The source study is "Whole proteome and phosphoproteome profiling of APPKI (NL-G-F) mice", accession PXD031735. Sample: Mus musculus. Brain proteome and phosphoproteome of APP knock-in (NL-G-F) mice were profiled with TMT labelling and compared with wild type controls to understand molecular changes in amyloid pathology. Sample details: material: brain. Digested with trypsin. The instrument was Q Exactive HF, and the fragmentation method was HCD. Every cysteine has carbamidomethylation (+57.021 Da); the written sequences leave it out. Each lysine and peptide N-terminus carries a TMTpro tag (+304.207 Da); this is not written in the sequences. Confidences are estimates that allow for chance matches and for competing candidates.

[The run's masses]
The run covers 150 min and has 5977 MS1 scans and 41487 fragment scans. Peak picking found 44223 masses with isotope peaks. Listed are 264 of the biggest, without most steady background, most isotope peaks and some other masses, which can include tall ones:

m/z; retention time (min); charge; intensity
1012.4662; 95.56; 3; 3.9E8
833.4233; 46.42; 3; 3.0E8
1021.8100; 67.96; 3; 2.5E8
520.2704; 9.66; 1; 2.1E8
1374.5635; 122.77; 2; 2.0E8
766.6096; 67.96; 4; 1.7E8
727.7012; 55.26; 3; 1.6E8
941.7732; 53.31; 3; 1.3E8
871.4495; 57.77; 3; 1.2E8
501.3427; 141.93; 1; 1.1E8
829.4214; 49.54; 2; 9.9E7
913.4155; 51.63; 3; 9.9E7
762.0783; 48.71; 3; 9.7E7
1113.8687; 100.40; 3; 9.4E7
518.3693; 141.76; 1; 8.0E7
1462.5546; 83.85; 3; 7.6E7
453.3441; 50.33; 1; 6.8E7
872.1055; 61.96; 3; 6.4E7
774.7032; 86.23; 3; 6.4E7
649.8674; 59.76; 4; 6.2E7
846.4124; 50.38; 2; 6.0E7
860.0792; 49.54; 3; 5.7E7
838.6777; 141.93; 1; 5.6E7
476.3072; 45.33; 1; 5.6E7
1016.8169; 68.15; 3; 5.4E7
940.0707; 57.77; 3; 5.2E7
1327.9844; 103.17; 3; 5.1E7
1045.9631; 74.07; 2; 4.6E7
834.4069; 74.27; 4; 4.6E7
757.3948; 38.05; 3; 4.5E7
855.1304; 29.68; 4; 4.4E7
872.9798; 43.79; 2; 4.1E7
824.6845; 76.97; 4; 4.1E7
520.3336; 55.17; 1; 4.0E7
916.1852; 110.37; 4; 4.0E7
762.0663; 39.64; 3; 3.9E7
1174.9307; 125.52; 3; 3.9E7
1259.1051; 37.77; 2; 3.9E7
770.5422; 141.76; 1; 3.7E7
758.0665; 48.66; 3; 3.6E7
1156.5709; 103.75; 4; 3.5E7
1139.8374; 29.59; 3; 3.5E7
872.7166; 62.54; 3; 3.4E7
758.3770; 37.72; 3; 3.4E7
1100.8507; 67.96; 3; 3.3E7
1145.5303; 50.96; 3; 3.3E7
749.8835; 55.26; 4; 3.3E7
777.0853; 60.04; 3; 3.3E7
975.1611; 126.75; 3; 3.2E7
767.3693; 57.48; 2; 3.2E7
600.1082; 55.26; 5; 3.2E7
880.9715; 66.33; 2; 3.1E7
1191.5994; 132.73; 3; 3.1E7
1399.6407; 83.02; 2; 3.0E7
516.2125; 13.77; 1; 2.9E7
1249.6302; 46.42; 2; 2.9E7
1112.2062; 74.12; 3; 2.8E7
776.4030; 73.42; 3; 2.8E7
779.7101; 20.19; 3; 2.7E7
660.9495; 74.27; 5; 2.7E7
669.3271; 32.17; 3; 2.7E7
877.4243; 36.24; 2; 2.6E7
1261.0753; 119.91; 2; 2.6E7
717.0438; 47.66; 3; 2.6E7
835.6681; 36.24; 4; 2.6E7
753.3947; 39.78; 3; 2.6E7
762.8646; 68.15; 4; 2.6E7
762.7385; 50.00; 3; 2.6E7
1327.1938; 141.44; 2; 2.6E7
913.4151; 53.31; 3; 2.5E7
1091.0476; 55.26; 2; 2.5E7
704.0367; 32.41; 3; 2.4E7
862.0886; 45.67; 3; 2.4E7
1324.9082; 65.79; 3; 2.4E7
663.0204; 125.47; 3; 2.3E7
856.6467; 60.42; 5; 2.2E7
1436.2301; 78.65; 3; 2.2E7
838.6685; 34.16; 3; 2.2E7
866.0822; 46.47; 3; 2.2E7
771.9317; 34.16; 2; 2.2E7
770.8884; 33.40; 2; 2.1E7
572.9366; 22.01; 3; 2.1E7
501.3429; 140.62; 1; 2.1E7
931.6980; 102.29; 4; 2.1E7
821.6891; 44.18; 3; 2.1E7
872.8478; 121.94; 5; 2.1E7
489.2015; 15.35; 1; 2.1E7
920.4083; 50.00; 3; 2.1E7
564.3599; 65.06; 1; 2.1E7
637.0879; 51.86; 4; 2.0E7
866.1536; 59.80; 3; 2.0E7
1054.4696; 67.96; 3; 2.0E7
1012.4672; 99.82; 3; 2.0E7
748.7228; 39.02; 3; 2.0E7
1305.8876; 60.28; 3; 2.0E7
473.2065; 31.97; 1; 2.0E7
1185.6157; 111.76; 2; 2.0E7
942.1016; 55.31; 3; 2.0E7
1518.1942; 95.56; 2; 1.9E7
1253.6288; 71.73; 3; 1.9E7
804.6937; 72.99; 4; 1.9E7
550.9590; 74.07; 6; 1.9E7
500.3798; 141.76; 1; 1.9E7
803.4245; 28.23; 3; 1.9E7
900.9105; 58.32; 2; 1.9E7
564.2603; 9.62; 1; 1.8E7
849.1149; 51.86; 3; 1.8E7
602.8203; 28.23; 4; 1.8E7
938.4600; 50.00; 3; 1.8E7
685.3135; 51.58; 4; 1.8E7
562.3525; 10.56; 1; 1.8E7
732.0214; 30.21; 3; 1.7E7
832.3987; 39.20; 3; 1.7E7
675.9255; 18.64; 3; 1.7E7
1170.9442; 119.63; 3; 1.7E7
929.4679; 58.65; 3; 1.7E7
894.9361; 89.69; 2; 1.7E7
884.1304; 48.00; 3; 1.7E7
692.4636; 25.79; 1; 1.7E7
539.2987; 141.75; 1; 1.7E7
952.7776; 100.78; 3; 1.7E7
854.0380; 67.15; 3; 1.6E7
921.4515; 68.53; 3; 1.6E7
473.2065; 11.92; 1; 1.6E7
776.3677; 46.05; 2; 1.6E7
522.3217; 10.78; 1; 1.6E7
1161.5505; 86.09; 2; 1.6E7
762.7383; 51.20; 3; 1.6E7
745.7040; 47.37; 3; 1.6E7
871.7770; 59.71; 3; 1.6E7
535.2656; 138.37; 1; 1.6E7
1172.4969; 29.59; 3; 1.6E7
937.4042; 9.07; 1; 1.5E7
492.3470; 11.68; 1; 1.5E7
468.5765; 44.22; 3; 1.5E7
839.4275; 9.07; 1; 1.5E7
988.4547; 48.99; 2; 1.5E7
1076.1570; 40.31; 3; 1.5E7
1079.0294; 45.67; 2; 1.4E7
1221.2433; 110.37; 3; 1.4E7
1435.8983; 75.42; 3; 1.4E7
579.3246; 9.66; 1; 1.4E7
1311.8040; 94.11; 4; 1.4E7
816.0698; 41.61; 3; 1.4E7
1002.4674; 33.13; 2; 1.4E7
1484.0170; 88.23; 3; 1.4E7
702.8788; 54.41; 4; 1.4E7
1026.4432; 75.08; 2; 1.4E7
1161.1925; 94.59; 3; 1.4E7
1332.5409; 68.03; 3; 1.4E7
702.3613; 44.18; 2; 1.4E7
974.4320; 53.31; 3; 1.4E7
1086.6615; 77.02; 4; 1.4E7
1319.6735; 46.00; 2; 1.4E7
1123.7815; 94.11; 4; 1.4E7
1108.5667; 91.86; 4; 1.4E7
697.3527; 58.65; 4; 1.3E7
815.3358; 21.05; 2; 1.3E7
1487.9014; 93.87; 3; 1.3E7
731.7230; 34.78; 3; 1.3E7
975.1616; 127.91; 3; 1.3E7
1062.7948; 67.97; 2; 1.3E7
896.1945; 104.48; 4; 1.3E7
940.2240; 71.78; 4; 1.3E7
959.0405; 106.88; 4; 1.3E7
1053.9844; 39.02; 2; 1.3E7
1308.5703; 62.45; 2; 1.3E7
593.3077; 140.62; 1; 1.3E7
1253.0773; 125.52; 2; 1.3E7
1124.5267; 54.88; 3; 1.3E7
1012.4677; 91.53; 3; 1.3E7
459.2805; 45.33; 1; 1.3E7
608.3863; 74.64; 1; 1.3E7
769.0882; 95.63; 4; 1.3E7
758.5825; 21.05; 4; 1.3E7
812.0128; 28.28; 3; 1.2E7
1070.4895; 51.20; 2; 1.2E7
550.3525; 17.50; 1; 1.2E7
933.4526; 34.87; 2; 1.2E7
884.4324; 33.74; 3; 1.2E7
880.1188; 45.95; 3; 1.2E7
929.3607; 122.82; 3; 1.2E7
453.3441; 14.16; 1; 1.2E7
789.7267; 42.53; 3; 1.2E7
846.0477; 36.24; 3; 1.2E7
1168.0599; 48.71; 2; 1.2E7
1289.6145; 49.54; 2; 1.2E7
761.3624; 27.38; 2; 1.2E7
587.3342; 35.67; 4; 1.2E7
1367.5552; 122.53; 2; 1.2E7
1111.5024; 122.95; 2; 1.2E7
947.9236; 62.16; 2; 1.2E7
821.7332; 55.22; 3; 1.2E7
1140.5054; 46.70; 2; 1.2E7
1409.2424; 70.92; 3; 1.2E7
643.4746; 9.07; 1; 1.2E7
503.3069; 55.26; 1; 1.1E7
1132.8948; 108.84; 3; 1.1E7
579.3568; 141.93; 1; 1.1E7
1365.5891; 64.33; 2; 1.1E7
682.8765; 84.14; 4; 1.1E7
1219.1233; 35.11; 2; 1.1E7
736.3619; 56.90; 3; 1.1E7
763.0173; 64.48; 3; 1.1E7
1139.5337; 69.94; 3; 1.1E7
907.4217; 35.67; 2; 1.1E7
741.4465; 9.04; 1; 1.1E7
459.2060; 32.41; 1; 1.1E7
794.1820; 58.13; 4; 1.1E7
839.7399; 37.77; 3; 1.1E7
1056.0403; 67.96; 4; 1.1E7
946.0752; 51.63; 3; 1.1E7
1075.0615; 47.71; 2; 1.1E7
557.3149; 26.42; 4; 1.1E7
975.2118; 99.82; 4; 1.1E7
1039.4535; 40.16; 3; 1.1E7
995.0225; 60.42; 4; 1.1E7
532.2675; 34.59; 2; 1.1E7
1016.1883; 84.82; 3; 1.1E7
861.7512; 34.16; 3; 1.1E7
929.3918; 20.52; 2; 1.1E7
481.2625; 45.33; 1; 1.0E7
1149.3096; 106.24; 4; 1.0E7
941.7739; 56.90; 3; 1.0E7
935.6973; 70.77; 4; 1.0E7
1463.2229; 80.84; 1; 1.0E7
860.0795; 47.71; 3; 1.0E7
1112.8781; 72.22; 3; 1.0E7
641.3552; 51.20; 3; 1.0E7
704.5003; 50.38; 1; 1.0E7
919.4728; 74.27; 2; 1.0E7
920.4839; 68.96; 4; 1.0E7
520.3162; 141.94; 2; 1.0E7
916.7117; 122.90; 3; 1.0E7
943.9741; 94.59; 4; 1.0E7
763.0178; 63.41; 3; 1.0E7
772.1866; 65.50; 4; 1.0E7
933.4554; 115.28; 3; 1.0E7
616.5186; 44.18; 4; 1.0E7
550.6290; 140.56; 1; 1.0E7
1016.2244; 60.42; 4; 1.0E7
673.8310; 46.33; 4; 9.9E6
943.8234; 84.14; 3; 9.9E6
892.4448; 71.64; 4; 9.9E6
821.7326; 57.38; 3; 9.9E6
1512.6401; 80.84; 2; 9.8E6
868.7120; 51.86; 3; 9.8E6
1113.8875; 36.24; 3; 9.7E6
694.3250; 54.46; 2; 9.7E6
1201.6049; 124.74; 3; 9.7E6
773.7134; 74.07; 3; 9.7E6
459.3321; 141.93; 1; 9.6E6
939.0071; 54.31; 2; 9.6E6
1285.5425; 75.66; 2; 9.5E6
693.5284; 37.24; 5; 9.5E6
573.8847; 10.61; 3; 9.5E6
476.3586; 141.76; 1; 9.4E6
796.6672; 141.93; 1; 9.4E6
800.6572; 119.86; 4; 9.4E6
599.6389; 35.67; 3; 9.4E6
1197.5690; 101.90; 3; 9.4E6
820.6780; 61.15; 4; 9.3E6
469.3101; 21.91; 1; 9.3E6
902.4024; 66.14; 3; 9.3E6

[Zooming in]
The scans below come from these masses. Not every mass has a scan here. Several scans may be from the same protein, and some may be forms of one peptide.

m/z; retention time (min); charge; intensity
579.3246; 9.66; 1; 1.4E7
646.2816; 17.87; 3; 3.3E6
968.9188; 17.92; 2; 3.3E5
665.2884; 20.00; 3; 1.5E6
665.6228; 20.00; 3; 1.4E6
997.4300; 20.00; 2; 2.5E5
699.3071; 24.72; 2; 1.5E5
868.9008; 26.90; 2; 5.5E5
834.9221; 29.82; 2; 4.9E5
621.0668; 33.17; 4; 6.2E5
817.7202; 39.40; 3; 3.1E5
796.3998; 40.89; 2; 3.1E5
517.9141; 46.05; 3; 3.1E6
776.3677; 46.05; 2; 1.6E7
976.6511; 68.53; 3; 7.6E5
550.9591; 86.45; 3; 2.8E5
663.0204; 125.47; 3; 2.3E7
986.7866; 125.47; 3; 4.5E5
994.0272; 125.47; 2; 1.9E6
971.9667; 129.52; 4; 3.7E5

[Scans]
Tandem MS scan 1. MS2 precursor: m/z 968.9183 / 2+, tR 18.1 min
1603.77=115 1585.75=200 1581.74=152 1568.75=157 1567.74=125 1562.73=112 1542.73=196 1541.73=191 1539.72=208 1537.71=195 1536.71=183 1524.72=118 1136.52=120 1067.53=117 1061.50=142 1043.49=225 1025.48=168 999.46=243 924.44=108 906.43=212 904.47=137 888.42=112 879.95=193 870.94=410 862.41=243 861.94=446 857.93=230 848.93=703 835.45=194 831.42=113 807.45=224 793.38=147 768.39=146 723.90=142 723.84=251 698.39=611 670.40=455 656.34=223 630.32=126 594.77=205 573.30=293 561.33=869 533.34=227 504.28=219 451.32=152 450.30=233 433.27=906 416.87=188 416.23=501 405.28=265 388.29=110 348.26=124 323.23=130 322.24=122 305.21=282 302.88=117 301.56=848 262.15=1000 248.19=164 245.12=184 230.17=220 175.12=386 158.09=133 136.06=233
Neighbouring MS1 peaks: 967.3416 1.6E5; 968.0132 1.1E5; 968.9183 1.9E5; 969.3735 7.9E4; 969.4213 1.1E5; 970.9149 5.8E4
Peak annotations: 175.12 (y1 +R), 262.15 (y2 +S), 504.28 (y4 +LE), 433.27 (b1 +Q), 561.33 (b2 +Q), 698.39 (b3 +H), 835.45 (b4 +H), 158.09 (y1-NH3), 245.12 (y2-NH3), 573.30 (y5-H3PO4), 904.47 (b5-H3PO4), 1067.53 (b6-H3PO4), 405.28 (a1), 533.34 (a2), 670.40 (a3), 807.45 (a4), 305.21 (tag ion)
Best candidate: QQHHS(+79.97)YTS(+79.97)LESR
Posterior probability: 0.85
Competing matches: QQHHSYT(+79.97)S(+79.97)LESR, 0.05

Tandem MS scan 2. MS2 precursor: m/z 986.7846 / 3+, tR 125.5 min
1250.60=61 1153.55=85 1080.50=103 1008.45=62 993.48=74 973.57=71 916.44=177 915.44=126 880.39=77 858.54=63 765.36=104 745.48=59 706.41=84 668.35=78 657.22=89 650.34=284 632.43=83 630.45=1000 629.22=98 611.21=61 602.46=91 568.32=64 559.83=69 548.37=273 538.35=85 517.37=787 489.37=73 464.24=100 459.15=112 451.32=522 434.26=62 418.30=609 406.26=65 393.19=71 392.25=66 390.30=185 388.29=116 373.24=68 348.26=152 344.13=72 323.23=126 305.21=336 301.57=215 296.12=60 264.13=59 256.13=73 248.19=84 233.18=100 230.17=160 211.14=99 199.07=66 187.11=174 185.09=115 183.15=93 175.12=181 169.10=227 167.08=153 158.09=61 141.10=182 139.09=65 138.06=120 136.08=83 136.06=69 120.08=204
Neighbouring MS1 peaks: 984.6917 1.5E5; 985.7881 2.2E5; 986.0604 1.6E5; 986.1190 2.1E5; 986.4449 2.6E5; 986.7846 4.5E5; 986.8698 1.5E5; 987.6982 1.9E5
Peak annotations: 187.11 (y2 +PA), 418.30 (b1 +L), 517.37 (b2 +V), 630.45 (b3 +L), 858.54 (b5 +PM), 973.57 (b6 +D), 169.10 (y2-H2O), 256.13 (y3-H3PO4), 393.19 (y4-H3PO4), 650.34 (y6-H3PO4), 765.36 (y7-H3PO4), 880.39 (y8-H3PO4), 993.48 (y9-H3PO4), 1080.50 (y10-H3PO4), 390.30 (a1), 489.37 (a2), 602.46 (a3), 183.15 (internal LP-CO), 211.14 (internal LP), 344.13 (internal PMD), 459.15 (internal PMDD), 305.21 (tag ion)
Best candidate: LVLPMDDS(+79.97)EPALNSLDDTRHS(+79.97)PA picked at isotope +1
Posterior probability: 0.85
Competing matches: LVLPMDDS(+79.97)EPALNSLDDT(+79.97)RHSPA picked at isotope +1, 0.05

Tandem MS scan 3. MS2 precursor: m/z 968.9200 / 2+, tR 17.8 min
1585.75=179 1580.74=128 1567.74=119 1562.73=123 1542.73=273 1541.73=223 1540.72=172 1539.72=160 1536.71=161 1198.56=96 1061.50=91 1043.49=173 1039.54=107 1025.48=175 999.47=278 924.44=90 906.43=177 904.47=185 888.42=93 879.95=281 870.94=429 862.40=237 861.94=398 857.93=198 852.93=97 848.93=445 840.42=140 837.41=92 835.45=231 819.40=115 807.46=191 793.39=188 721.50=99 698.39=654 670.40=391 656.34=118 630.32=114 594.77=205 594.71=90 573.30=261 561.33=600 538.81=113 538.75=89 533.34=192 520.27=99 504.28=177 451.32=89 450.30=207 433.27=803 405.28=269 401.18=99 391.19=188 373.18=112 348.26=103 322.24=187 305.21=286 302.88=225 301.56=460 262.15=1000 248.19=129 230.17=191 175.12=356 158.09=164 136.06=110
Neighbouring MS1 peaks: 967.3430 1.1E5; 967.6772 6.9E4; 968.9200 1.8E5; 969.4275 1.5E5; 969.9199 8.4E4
The same precursor as scan 1 and at about the same time. Shared peaks include that scan's b1, b2, b3, b4, y1, y2 and y4.
Peak annotations: 175.12 (y1 +R), 262.15 (y2 +S), 391.19 (y3 +E), 504.28 (y4 +L), 433.27 (b1 +Q), 561.33 (b2 +Q), 698.39 (b3 +H), 835.45 (b4 +H), 158.09 (y1-NH3), 373.18 (y3-H2O), 573.30 (y5-H3PO4), 837.41 (y7-H3PO4), 904.47 (b5-H3PO4), 405.28 (a1), 533.34 (a2), 670.40 (a3), 807.46 (a4), 305.21 (tag ion)
Best candidate: QQHHS(+79.97)YTS(+79.97)LESR
Posterior probability: 0.90
Competing matches: QQHHS(+79.97)YT(+79.97)SLESR, 0.05

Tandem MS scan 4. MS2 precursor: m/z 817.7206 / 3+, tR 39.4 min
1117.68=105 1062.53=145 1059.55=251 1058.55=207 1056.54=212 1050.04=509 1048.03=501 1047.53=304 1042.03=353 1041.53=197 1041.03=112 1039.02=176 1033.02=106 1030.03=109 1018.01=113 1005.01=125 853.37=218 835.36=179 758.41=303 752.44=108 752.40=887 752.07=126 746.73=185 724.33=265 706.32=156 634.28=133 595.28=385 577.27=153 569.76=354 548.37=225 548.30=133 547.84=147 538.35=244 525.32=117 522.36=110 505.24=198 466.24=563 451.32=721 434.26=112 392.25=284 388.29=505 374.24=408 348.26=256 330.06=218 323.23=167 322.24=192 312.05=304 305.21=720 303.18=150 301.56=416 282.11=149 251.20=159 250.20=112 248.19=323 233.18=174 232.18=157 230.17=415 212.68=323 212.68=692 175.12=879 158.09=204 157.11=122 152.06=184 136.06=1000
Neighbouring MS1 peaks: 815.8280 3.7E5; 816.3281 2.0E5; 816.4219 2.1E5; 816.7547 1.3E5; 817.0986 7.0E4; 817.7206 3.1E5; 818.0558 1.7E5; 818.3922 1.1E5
Peak annotations: 175.12 (y1 +R), 303.18 (y2 +Q), 466.24 (y3 +Y), 595.28 (y4 +E), 724.33 (y5 +E), 853.37 (y6 +E), 505.24 (y7^2+ +R), 569.76 (y8^2+ +E), 634.28 (y9^2+ +E), 157.11 (y1-H2O), 158.09 (y1-NH3), 577.27 (y4-H2O), 706.32 (y5-H2O), 835.36 (y6-H2O), 305.21 (tag ion)
Best candidate: S(+79.97)KS(+79.97)IEEREEEYQR
Posterior probability: 0.99
Competing matches: none found

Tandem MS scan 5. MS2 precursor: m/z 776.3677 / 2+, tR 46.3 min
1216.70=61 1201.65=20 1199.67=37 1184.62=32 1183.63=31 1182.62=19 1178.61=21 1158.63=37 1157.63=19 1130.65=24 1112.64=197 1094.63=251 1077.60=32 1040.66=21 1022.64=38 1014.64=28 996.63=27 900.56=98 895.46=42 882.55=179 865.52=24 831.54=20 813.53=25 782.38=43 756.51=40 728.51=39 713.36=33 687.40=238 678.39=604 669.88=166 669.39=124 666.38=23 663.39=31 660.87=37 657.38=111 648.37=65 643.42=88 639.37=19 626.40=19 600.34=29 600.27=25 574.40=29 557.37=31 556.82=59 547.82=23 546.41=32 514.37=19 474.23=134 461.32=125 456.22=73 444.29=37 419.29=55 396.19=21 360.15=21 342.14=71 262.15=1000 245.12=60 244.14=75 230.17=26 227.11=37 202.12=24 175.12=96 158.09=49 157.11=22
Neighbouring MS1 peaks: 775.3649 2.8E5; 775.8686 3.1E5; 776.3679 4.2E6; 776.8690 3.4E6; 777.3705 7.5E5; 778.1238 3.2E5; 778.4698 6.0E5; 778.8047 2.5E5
Peak annotations: 175.12 (y1 +R), 262.15 (y2 +S), 474.23 (y4 +PD), 461.32 (b1 +R), 574.40 (b2 +L), 157.11 (y1-H2O), 158.09 (y1-NH3), 244.14 (y2-H2O), 245.12 (y2-NH3), 360.15 (y3-NH3), 456.22 (y4-H2O), 600.27 (y6-H3PO4), 713.36 (y7-H3PO4), 557.37 (b2-NH3), 643.42 (b3-H3PO4), 756.51 (b4-H3PO4), 813.53 (b5-H3PO4), 546.41 (a2)
Best candidate: RLS(+79.97)LGS(+79.97)PDSR
Posterior probability: 0.95
Competing matches: none found

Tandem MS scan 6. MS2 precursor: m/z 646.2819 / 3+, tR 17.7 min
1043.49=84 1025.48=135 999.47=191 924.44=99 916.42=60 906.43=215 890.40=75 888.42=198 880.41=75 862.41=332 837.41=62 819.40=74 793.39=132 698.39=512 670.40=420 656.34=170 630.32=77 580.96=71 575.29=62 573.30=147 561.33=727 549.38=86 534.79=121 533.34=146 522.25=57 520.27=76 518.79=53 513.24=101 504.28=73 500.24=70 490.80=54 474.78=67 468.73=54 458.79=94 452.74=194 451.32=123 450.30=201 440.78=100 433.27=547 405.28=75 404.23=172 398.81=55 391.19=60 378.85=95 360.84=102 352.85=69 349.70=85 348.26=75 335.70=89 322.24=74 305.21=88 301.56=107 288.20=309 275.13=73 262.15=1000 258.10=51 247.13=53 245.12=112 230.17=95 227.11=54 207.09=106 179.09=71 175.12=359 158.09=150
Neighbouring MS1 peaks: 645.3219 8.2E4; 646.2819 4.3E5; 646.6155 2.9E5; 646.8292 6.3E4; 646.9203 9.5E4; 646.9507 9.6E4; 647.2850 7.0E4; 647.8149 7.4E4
The same neutral mass as scan 3, at another charge and at about the same time. The peaks in common include that scan's b1, b2, b3, y1, y2, y3 and y4.
Peak annotations: 175.12 (y1 +R), 262.15 (y2 +S), 391.19 (y3 +E), 504.28 (y4 +L), 433.27 (b1 +Q), 561.33 (b2 +Q), 698.39 (b3 +H), 349.70 (b3^2+), 158.09 (y1-NH3), 245.12 (y2-NH3), 573.30 (y5-H3PO4), 837.41 (y7-H3PO4), 452.74 (b5-H3PO4^2+), 405.28 (a1), 533.34 (a2), 670.40 (a3), 247.13 (internal HH-CO), 275.13 (internal HH), 305.21 (tag ion)
Best candidate: QQHHS(+79.97)YTS(+79.97)LESR
Posterior probability: 0.95
Competing matches: none found

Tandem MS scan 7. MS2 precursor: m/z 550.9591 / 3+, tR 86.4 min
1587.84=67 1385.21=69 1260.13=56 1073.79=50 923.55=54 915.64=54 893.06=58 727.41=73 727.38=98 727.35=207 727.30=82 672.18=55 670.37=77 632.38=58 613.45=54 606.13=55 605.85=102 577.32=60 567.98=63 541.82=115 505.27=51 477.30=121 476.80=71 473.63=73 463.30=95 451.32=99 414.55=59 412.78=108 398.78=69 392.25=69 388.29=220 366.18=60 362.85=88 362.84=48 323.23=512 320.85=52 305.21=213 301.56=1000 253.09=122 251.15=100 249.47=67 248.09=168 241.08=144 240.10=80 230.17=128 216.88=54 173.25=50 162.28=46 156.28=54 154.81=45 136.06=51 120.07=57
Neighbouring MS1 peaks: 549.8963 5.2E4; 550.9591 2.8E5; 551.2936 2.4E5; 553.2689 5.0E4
Peak annotations: none made
Best candidate: no reliable match

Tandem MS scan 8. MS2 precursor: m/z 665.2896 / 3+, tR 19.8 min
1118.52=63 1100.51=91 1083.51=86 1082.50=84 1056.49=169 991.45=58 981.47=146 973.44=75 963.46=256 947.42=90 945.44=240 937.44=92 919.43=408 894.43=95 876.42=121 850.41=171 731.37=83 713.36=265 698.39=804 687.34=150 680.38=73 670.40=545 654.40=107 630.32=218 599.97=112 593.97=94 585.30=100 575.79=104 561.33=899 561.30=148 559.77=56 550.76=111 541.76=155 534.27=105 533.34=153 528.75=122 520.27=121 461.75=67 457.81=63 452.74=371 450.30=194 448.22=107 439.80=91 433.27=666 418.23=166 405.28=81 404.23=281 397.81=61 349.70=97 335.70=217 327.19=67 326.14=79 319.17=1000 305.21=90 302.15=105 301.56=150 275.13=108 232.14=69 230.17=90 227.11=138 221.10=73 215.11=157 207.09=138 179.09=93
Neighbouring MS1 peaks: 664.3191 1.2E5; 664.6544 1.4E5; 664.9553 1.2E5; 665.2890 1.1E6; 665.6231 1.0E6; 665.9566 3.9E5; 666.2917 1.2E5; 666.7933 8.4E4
Against scan 3, the neutral mass is about 57.02 Da heavier. The peaks in common include scan 3's b1, b2 and b3. Moved by the same mass: scan 3's y1 to 232.14 (y2 here), y2 to 319.17 (y3 here), y3 to 448.22 (y4 here), y4 to 561.30 (y5 here).
Peak annotations: 232.14 (y2 +RG), 319.17 (y3 +S), 448.22 (y4 +E), 561.30 (y5 +L), 433.27 (b1 +Q), 561.33 (b2 +Q), 698.39 (b3 +H), 349.70 (b3^2+), 418.23 (b4^2+ +H), 215.11 (y2-NH3), 302.15 (y3-NH3), 630.32 (y6-H3PO4), 731.37 (y7-H3PO4), 894.43 (y8-H3PO4), 680.38 (b3-H2O), 452.74 (b5-H3PO4^2+), 534.27 (b6-H3PO4^2+), 405.28 (a1), 533.34 (a2), 670.40 (a3), 275.13 (internal HH), 305.21 (tag ion)
Best candidate: QQHHS(+79.97)YTS(+79.97)LESRG
Posterior probability: 0.95
Competing matches: none found

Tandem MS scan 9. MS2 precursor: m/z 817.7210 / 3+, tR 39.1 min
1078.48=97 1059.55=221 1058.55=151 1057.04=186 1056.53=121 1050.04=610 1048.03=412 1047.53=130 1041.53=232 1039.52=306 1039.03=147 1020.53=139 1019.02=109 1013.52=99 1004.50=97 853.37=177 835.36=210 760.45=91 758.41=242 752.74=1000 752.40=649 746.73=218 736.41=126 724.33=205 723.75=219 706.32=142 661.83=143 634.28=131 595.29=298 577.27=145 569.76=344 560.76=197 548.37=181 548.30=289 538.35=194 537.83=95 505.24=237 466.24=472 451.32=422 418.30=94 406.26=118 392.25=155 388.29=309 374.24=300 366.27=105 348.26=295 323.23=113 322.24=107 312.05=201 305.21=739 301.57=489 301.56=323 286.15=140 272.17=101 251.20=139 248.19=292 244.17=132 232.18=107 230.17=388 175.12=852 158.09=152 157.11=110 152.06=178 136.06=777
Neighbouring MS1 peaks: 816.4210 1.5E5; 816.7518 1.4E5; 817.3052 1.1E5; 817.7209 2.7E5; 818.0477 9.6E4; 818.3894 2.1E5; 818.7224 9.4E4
The same precursor as scan 4 and at about the same time. The peaks in common include scan 4's y1, y3, y4, y5, y6, y7^2+, y8^2+ and y9^2+.
Peak annotations: 175.12 (y1 +R), 466.24 (y3 +YQ), 595.29 (y4 +E), 724.33 (y5 +E), 853.37 (y6 +E), 505.24 (y7^2+ +R), 569.76 (y8^2+ +E), 634.28 (y9^2+ +E), 157.11 (y1-H2O), 158.09 (y1-NH3), 286.15 (y2-NH3), 577.27 (y4-H2O), 706.32 (y5-H2O), 835.36 (y6-H2O), 560.76 (y8-H2O^2+), 305.21 (tag ion)
Best candidate: S(+79.97)KS(+79.97)IEEREEEYQR
Posterior probability: 0.99
Competing matches: none found

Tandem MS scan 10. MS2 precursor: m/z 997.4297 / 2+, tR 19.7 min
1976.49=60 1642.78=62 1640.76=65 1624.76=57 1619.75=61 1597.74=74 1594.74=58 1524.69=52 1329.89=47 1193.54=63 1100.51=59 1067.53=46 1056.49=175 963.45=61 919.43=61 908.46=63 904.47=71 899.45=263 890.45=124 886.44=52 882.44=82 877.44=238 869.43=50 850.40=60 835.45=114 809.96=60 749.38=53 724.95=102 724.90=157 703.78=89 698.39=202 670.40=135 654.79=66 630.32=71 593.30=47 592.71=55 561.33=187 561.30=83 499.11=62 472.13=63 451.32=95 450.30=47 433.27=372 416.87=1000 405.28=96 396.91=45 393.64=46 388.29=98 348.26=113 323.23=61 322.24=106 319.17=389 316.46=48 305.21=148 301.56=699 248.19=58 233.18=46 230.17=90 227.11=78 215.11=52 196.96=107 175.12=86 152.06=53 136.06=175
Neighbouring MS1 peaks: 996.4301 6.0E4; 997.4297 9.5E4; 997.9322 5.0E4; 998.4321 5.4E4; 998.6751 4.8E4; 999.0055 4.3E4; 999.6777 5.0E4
The same neutral mass as scan 8, in a different charge state and at about the same time. The peaks in common include scan 8's b1, b2, b3, y3 and y5.
Peak annotations: 319.17 (y3 +SRG), 561.30 (y5 +LE), 433.27 (b1 +Q), 561.33 (b2 +Q), 698.39 (b3 +H), 835.45 (b4 +H), 215.11 (y2-NH3), 630.32 (y6-H3PO4), 904.47 (b5-H3PO4), 1067.53 (b6-H3PO4), 405.28 (a1), 670.40 (a3), 305.21 (tag ion)
Best candidate: QQHHS(+79.97)YTS(+79.97)LESRG
Posterior probability: 0.60
Competing matches: QQHHS(+79.97)Y(+79.97)TSLESRG, 0.25; QQHHSYT(+79.97)S(+79.97)LESRG, 0.05

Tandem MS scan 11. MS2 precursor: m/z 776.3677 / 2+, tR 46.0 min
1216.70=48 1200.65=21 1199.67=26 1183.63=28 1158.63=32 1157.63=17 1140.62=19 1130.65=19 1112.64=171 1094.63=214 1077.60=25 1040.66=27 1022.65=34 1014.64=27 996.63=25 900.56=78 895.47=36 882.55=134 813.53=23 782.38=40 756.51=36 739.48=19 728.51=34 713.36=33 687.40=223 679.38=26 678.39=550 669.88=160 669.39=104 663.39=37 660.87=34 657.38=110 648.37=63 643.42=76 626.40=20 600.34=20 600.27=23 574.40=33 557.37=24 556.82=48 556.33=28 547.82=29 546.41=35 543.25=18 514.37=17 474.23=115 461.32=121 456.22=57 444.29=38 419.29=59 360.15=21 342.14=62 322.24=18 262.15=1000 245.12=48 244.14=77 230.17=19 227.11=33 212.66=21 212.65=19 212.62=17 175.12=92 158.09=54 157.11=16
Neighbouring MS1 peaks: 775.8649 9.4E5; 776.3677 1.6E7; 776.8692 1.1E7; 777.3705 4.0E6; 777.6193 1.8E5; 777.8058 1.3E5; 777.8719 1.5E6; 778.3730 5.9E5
Same precursor as scan 5 and at about the same time. Recurring here: scan 5's b1, b2, y1, y2 and y4.
Peak annotations: 175.12 (y1 +R), 262.15 (y2 +S), 474.23 (y4 +PD), 461.32 (b1 +R), 574.40 (b2 +L), 157.11 (y1-H2O), 158.09 (y1-NH3), 244.14 (y2-H2O), 245.12 (y2-NH3), 360.15 (y3-NH3), 456.22 (y4-H2O), 543.25 (y5-H3PO4), 600.27 (y6-H3PO4), 713.36 (y7-H3PO4), 557.37 (b2-NH3), 643.42 (b3-H3PO4), 756.51 (b4-H3PO4), 813.53 (b5-H3PO4), 546.41 (a2)
Best candidate: RLS(+79.97)LGS(+79.97)PDSR
Posterior probability: 0.95
Competing matches: none found

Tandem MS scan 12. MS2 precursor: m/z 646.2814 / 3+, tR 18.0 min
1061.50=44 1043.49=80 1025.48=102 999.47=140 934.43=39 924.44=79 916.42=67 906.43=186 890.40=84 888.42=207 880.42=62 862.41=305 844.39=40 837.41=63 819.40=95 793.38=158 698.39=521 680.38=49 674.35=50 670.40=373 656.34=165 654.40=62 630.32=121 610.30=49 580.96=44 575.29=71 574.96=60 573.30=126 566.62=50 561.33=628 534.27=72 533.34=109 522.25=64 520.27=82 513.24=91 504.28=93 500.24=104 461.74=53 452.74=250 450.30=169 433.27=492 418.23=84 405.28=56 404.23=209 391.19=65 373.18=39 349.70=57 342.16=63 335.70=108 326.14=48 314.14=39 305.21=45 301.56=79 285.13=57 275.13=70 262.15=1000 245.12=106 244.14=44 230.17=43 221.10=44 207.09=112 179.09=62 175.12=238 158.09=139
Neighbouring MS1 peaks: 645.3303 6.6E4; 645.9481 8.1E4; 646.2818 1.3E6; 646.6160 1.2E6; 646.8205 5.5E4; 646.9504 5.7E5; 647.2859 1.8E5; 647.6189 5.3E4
Same neutral mass as scan 1, in a different charge state and at about the same time. The peaks in common include scan 1's b1, b2, b3, y1, y2 and y4.
Peak annotations: 175.12 (y1 +R), 262.15 (y2 +S), 391.19 (y3 +E), 504.28 (y4 +L), 433.27 (b1 +Q), 561.33 (b2 +Q), 698.39 (b3 +H), 349.70 (b3^2+), 418.23 (b4^2+ +H), 158.09 (y1-NH3), 244.14 (y2-H2O), 245.12 (y2-NH3), 373.18 (y3-H2O), 573.30 (y5-H3PO4), 674.35 (y6-H3PO4), 837.41 (y7-H3PO4), 680.38 (b3-H2O), 452.74 (b5-H3PO4^2+), 534.27 (b6-H3PO4^2+), 405.28 (a1), 533.34 (a2), 670.40 (a3), 275.13 (internal HH), 305.21 (tag ion)
Best candidate: QQHHS(+79.97)YTS(+79.97)LESR
Posterior probability: 0.95
Competing matches: none found

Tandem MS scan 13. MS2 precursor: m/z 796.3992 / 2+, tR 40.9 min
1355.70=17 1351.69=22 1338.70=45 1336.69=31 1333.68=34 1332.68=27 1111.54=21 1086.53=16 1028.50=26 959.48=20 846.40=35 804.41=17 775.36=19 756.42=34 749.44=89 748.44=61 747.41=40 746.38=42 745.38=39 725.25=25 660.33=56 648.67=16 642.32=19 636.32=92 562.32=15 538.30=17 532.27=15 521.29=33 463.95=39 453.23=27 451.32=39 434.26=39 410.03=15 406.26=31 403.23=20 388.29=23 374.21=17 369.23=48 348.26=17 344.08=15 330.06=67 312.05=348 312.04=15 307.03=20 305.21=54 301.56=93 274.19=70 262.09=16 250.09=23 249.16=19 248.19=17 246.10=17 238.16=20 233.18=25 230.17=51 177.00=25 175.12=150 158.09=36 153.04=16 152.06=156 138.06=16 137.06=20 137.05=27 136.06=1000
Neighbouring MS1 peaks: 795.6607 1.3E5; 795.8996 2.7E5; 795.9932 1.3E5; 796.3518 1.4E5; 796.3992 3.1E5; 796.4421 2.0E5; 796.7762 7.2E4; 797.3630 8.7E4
Peak annotations: 175.12 (y1 +R), 538.30 (y4 +YIS), 748.44 (y6 +PI), 434.26 (b1 +E), 562.32 (b2 +Q), 158.09 (y1-NH3), 745.38 (b4-H3PO4), 406.26 (a1), 305.21 (tag ion), 746.38 (b4-H3PO4 M+1), 749.44 (y6 M+1)
Best candidate: EQNS(+79.97)PIYISR picked at isotope +1
Posterior probability: 0.75
Competing matches: none found

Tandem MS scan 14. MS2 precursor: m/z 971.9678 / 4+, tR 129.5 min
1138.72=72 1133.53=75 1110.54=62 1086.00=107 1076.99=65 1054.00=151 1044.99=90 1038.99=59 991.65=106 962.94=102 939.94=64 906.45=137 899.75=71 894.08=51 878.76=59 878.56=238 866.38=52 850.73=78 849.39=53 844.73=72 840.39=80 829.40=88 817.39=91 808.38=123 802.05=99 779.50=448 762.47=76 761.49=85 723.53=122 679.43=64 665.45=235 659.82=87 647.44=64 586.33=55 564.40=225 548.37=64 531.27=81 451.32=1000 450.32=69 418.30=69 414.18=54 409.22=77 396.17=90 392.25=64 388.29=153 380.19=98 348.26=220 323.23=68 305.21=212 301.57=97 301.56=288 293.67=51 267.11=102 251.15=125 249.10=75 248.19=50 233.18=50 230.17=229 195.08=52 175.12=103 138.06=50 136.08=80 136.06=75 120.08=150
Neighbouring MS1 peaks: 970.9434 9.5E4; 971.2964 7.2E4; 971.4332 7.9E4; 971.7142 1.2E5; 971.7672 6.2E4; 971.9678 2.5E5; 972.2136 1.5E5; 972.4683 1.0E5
Peak annotations: none made
Best candidate: no confident match

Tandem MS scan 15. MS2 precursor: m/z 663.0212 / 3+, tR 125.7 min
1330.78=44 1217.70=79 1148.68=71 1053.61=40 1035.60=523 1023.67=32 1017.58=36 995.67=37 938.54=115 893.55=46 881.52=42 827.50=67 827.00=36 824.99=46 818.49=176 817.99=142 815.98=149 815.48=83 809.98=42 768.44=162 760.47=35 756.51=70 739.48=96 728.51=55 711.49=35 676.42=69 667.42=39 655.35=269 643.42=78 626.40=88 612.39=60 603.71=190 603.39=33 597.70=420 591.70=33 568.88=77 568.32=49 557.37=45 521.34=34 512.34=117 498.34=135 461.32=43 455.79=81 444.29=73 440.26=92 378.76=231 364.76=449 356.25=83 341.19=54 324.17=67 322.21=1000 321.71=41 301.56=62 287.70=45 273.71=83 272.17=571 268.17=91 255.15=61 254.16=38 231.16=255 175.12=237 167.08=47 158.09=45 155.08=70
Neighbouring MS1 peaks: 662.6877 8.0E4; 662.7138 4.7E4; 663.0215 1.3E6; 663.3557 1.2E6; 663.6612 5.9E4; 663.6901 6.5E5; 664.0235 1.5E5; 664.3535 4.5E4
Peak annotations: 175.12 (y1 +R), 272.17 (y2 +P), 461.32 (b1 +R), 231.16 (b1^2+), 287.70 (b2^2+ +L), 158.09 (y1-NH3), 254.16 (y2-H2O), 255.15 (y2-NH3), 341.19 (y3-H3PO4), 440.26 (y4-H3PO4), 568.32 (y5-H3PO4), 655.35 (y6-H3PO4), 768.44 (y7-H3PO4), 881.52 (y8-H3PO4), 938.54 (y9-H3PO4), 1035.60 (y10-H3PO4), 1148.68 (y11-H3PO4), 557.37 (b2-NH3), 643.42 (b3-H3PO4), 322.21 (b3-H3PO4^2+), 756.51 (b4-H3PO4), 378.76 (b4-H3PO4^2+), 455.79 (b6-H3PO4^2+), 1023.67 (b7-H3PO4), 512.34 (b7-H3PO4^2+), 1217.70 (b8-NH3), 568.88 (b8-H3PO4^2+), 612.39 (b9-H3PO4^2+), 676.42 (b10-H3PO4^2+), 155.08 (internal PG), 268.17 (internal LPG)
Best candidate: RLS(+79.97)LPGLLSQVS(+79.97)PR
Posterior probability: 0.99
Competing matches: none found

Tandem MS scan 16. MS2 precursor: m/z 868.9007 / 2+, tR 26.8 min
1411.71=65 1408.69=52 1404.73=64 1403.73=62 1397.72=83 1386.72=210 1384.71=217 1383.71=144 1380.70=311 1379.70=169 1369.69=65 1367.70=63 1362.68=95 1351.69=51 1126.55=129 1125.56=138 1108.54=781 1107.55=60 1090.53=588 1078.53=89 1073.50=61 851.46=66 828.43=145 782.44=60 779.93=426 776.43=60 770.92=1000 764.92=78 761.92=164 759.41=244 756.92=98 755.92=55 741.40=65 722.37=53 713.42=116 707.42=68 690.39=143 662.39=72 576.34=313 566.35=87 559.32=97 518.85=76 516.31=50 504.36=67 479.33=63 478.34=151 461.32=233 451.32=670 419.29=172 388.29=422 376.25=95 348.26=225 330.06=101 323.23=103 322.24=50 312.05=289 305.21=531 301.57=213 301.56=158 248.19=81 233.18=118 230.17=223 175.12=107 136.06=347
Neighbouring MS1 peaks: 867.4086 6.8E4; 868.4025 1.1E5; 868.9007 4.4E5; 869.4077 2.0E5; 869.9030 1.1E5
Peak annotations: 451.32 (y1 +K), 566.35 (y2 +D), 713.42 (y3 +F), 461.32 (b1 +R), 576.34 (b2 +D), 690.39 (b3 +N), 782.44 (y4-H3PO4), 559.32 (b2-NH3), 759.41 (b4-H3PO4), 662.39 (a3), 305.21 (tag ion)
Best candidate: RDNS(+79.97)S(+79.97)FDK
Posterior probability: 0.99
Competing matches: none found

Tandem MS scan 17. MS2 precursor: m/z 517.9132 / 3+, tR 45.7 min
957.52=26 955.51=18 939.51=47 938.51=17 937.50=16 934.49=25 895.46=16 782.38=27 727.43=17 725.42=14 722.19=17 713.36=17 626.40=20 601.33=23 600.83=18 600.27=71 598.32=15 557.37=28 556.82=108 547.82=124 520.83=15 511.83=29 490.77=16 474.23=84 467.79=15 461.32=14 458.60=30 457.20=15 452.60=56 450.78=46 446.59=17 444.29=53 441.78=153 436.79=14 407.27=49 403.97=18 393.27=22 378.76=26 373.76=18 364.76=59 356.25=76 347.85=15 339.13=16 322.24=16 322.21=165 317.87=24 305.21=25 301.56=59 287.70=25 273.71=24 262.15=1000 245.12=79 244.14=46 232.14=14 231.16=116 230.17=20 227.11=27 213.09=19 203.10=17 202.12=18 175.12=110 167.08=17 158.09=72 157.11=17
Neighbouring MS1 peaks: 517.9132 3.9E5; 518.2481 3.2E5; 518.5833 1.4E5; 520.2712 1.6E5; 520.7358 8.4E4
The same neutral mass as scan 5, in a different charge state. Shared peaks include scan 5's b1, y1, y2 and y4.
Peak annotations: 175.12 (y1 +R), 262.15 (y2 +S), 474.23 (y4 +PD), 461.32 (b1 +R), 231.16 (b1^2+), 287.70 (b2^2+ +L), 157.11 (y1-H2O), 158.09 (y1-NH3), 244.14 (y2-H2O), 245.12 (y2-NH3), 457.20 (y4-NH3), 600.27 (y6-H3PO4), 713.36 (y7-H3PO4), 557.37 (b2-NH3), 322.21 (b3-H3PO4^2+), 378.76 (b4-H3PO4^2+), 407.27 (b5-H3PO4^2+), 490.77 (b6-H3PO4^2+), 213.09 (internal PD), 305.21 (tag ion)
Best candidate: RLS(+79.97)LGS(+79.97)PDSR
Posterior probability: 0.99
Competing matches: none found

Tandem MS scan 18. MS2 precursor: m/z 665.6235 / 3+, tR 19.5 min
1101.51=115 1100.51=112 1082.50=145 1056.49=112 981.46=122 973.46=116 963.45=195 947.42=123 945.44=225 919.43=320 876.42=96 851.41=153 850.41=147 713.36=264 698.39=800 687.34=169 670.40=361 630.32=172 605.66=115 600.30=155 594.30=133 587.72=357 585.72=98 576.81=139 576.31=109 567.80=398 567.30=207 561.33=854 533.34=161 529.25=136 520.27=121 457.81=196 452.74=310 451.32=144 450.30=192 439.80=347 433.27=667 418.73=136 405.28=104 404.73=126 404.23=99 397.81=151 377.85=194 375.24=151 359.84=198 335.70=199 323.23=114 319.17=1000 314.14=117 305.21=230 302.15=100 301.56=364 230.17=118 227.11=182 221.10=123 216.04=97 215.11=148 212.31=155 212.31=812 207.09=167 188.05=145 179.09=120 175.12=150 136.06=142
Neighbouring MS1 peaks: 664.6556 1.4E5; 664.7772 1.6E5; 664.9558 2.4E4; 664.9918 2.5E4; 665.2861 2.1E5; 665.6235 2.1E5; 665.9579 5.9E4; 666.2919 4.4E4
Peak annotations: 319.17 (y3 +SRG), 433.27 (b1 +Q), 561.33 (b2 +Q), 698.39 (b3 +H), 215.11 (y2-NH3), 302.15 (y3-NH3), 630.32 (y6-H3PO4), 452.74 (b5-H3PO4^2+), 405.28 (a1), 533.34 (a2), 670.40 (a3), 305.21 (tag ion)
Best candidate: QQHHS(+79.97)YTS(+79.97)LESRG picked at isotope +1
Posterior probability: 0.40
Competing matches: QQHHS(+79.97)Y(+79.97)TSLESRG picked at isotope +1, 0.10

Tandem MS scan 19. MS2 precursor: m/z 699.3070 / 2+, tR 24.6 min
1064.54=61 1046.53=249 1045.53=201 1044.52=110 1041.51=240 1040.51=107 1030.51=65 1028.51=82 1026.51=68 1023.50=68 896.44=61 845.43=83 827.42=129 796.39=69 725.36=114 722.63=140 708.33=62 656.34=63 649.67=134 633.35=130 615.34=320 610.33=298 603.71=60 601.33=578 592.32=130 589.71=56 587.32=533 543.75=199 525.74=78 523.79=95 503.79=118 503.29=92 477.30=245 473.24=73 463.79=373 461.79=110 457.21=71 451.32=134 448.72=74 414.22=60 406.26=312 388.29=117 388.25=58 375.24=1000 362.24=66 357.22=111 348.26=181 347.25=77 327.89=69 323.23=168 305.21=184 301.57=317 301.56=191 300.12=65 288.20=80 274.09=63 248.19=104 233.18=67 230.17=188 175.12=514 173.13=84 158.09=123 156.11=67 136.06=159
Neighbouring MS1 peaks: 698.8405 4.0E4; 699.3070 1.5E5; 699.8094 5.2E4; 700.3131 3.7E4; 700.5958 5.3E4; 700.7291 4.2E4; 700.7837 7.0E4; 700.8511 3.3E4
Peak annotations: 175.12 (y1 +R), 288.20 (y2 +L), 375.24 (y3 +S), 587.32 (y5 +PD), 406.26 (b1 +T), 477.30 (b2 +A), 158.09 (y1-NH3), 357.22 (y3-H2O), 473.24 (y4-NH3), 656.34 (y6-H3PO4), 300.12 (internal PDS), 305.21 (tag ion)
Best candidate: TAS(+79.97)S(+79.97)PDSLR
Posterior probability: 0.95
Competing matches: none found

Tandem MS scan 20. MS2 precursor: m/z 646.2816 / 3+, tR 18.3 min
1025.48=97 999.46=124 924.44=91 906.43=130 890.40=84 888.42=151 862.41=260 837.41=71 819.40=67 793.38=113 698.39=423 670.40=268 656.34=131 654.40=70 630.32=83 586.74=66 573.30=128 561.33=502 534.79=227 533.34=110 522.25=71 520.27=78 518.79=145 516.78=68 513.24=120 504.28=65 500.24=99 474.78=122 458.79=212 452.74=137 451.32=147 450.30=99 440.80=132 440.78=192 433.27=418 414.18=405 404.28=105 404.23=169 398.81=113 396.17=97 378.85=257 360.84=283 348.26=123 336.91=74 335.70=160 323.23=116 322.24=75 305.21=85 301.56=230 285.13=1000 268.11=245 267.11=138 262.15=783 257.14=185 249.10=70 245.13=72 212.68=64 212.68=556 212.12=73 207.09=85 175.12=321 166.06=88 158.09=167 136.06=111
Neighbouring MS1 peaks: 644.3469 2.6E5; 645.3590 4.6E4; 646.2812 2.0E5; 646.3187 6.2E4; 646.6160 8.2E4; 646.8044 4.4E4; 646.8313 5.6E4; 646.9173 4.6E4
Same precursor as scan 12 and at about the same time. Shared peaks include scan 12's b1, b2, b3, y1, y2 and y4.
Peak annotations: 175.12 (y1 +R), 262.15 (y2 +S), 504.28 (y4 +LE), 433.27 (b1 +Q), 561.33 (b2 +Q), 698.39 (b3 +H), 158.09 (y1-NH3), 245.13 (y2-NH3), 573.30 (y5-H3PO4), 837.41 (y7-H3PO4), 452.74 (b5-H3PO4^2+), 533.34 (a2), 670.40 (a3), 305.21 (tag ion)
Best candidate: QQHHS(+79.97)YTS(+79.97)LESR
Posterior probability: 0.95
Competing matches: none found

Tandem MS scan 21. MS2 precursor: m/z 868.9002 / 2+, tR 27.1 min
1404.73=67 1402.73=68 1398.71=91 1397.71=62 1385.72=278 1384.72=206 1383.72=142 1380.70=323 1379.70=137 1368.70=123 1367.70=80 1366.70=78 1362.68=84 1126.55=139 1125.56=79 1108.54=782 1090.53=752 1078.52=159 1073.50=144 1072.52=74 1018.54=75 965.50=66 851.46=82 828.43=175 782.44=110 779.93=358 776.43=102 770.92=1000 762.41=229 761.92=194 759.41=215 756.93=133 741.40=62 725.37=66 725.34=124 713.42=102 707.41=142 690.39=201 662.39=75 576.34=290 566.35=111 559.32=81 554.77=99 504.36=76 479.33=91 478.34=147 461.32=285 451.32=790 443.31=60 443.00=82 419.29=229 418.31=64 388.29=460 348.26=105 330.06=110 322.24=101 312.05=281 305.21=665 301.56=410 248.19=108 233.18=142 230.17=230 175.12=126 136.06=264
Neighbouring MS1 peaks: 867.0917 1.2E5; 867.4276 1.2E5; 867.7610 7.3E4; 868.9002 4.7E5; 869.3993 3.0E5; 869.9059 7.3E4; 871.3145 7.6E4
Same precursor as scan 16 and at about the same time. The peaks in common include scan 16's b1, b2, b3, y1, y2 and y3.
Peak annotations: 451.32 (y1 +K), 566.35 (y2 +D), 713.42 (y3 +F), 461.32 (b1 +R), 576.34 (b2 +D), 690.39 (b3 +N), 782.44 (y4-H3PO4), 559.32 (b2-NH3), 759.41 (b4-H3PO4), 662.39 (a3), 305.21 (tag ion)
Best candidate: RDNS(+79.97)S(+79.97)FDK
Posterior probability: 0.99
Competing matches: none found

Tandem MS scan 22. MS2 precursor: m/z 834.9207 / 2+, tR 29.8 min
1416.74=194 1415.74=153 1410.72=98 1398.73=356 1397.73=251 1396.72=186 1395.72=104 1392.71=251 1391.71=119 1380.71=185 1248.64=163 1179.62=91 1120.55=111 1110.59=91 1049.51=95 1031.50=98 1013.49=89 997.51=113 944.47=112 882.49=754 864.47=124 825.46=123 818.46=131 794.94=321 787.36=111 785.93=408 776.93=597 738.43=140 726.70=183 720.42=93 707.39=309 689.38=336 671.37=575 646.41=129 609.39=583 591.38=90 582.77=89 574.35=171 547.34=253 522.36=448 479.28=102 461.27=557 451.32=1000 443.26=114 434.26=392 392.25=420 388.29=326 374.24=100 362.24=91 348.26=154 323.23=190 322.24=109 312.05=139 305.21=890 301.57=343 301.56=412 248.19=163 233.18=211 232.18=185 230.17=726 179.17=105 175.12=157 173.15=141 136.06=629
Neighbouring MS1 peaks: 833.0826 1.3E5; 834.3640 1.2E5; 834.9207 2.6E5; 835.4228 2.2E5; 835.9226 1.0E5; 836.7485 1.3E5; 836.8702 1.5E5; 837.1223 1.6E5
Peak annotations: 451.32 (y1 +K), 522.36 (y2 +A), 609.39 (y3 +S), 738.43 (y4 +E), 825.46 (y5 +S), 882.49 (y6 +G), 997.51 (y7 +D), 1110.59 (y8 +L), 392.25 (b1 +S), 787.36 (b4 +S(+79.97)LD), 591.38 (y3-H2O), 720.42 (y4-H2O), 864.47 (y6-H2O), 1179.62 (y9-H3PO4), 461.27 (b2-H3PO4), 574.35 (b3-H3PO4), 689.38 (b4-H3PO4), 1049.51 (b8-H3PO4), 1120.55 (b9-H3PO4), 785.93 (p-H3PO4^2+), 305.21 (tag ion)
Best candidate: SS(+79.97)LDGSESAK
Posterior probability: 0.98
Competing matches: none found

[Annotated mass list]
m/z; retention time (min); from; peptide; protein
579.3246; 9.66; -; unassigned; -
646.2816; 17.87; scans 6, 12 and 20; QQHHS(+79.97)YTS(+79.97)LESR; Lin7b
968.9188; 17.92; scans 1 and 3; QQHHS(+79.97)YTS(+79.97)LESR (site uncertain); Lin7b
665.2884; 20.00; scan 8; QQHHS(+79.97)YTS(+79.97)LESRG; Lin7b
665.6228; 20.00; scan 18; QQHHS(+79.97)YTS(+79.97)LESRG picked at isotope +1 (only a guess); Lin7b, if the peptide is right
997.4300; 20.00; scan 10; QQHHS(+79.97)YTS(+79.97)LESRG (site uncertain); Lin7b
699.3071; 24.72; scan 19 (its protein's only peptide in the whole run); TAS(+79.97)S(+79.97)PDSLR; Plxna1 (rests on one peptide)
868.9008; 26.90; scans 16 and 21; RDNS(+79.97)S(+79.97)FDK; R3hdm1
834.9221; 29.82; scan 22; SS(+79.97)LDGSESAK; Gpr162
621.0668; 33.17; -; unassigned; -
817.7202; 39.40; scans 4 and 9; S(+79.97)KS(+79.97)IEEREEEYQR; R3hdm1 (or a close relative)
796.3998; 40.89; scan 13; EQNS(+79.97)PIYISR picked at isotope +1 (uncertain); Lin7b (or a close relative), if the peptide is right
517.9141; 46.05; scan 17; RLS(+79.97)LGS(+79.97)PDSR; Gpr162
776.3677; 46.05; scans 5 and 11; RLS(+79.97)LGS(+79.97)PDSR; Gpr162
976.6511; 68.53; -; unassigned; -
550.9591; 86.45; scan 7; unassigned; -
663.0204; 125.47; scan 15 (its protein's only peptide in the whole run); RLS(+79.97)LPGLLSQVS(+79.97)PR; Als2 (rests on one peptide)
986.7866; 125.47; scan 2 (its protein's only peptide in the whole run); LVLPMDDS(+79.97)EPALNSLDDTRHS(+79.97)PA picked at isotope +1 (site uncertain); Slc9a6 (rests on one peptide)
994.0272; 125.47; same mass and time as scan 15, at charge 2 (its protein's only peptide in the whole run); RLS(+79.97)LPGLLSQVS(+79.97)PR; Als2 (rests on one peptide)
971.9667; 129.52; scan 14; unassigned; -

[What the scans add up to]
- Scans 1, 3, 6, 8, 10, 12 and 20: 2 peptides of Protein lin-7 homolog B (Lin7b, O88951). These scans cover residues 195-207 of its 207 residues. Scans 13 and 18 may belong here too.
- Scans 4, 9, 16 and 21: 2 peptides of R3H domain containing 1 (R3hdm1, E9Q9Q2). These scans cover residues 258-265 and 280-292 of its 1135 residues. 1 of the peptides could also come from a close relative.
- Scans 5, 11, 17 and 22: 2 peptides of Probable G-protein coupled receptor 162 (Gpr162, Q3UN16). These scans cover residues 255-264 and 537-546 of its 588 residues.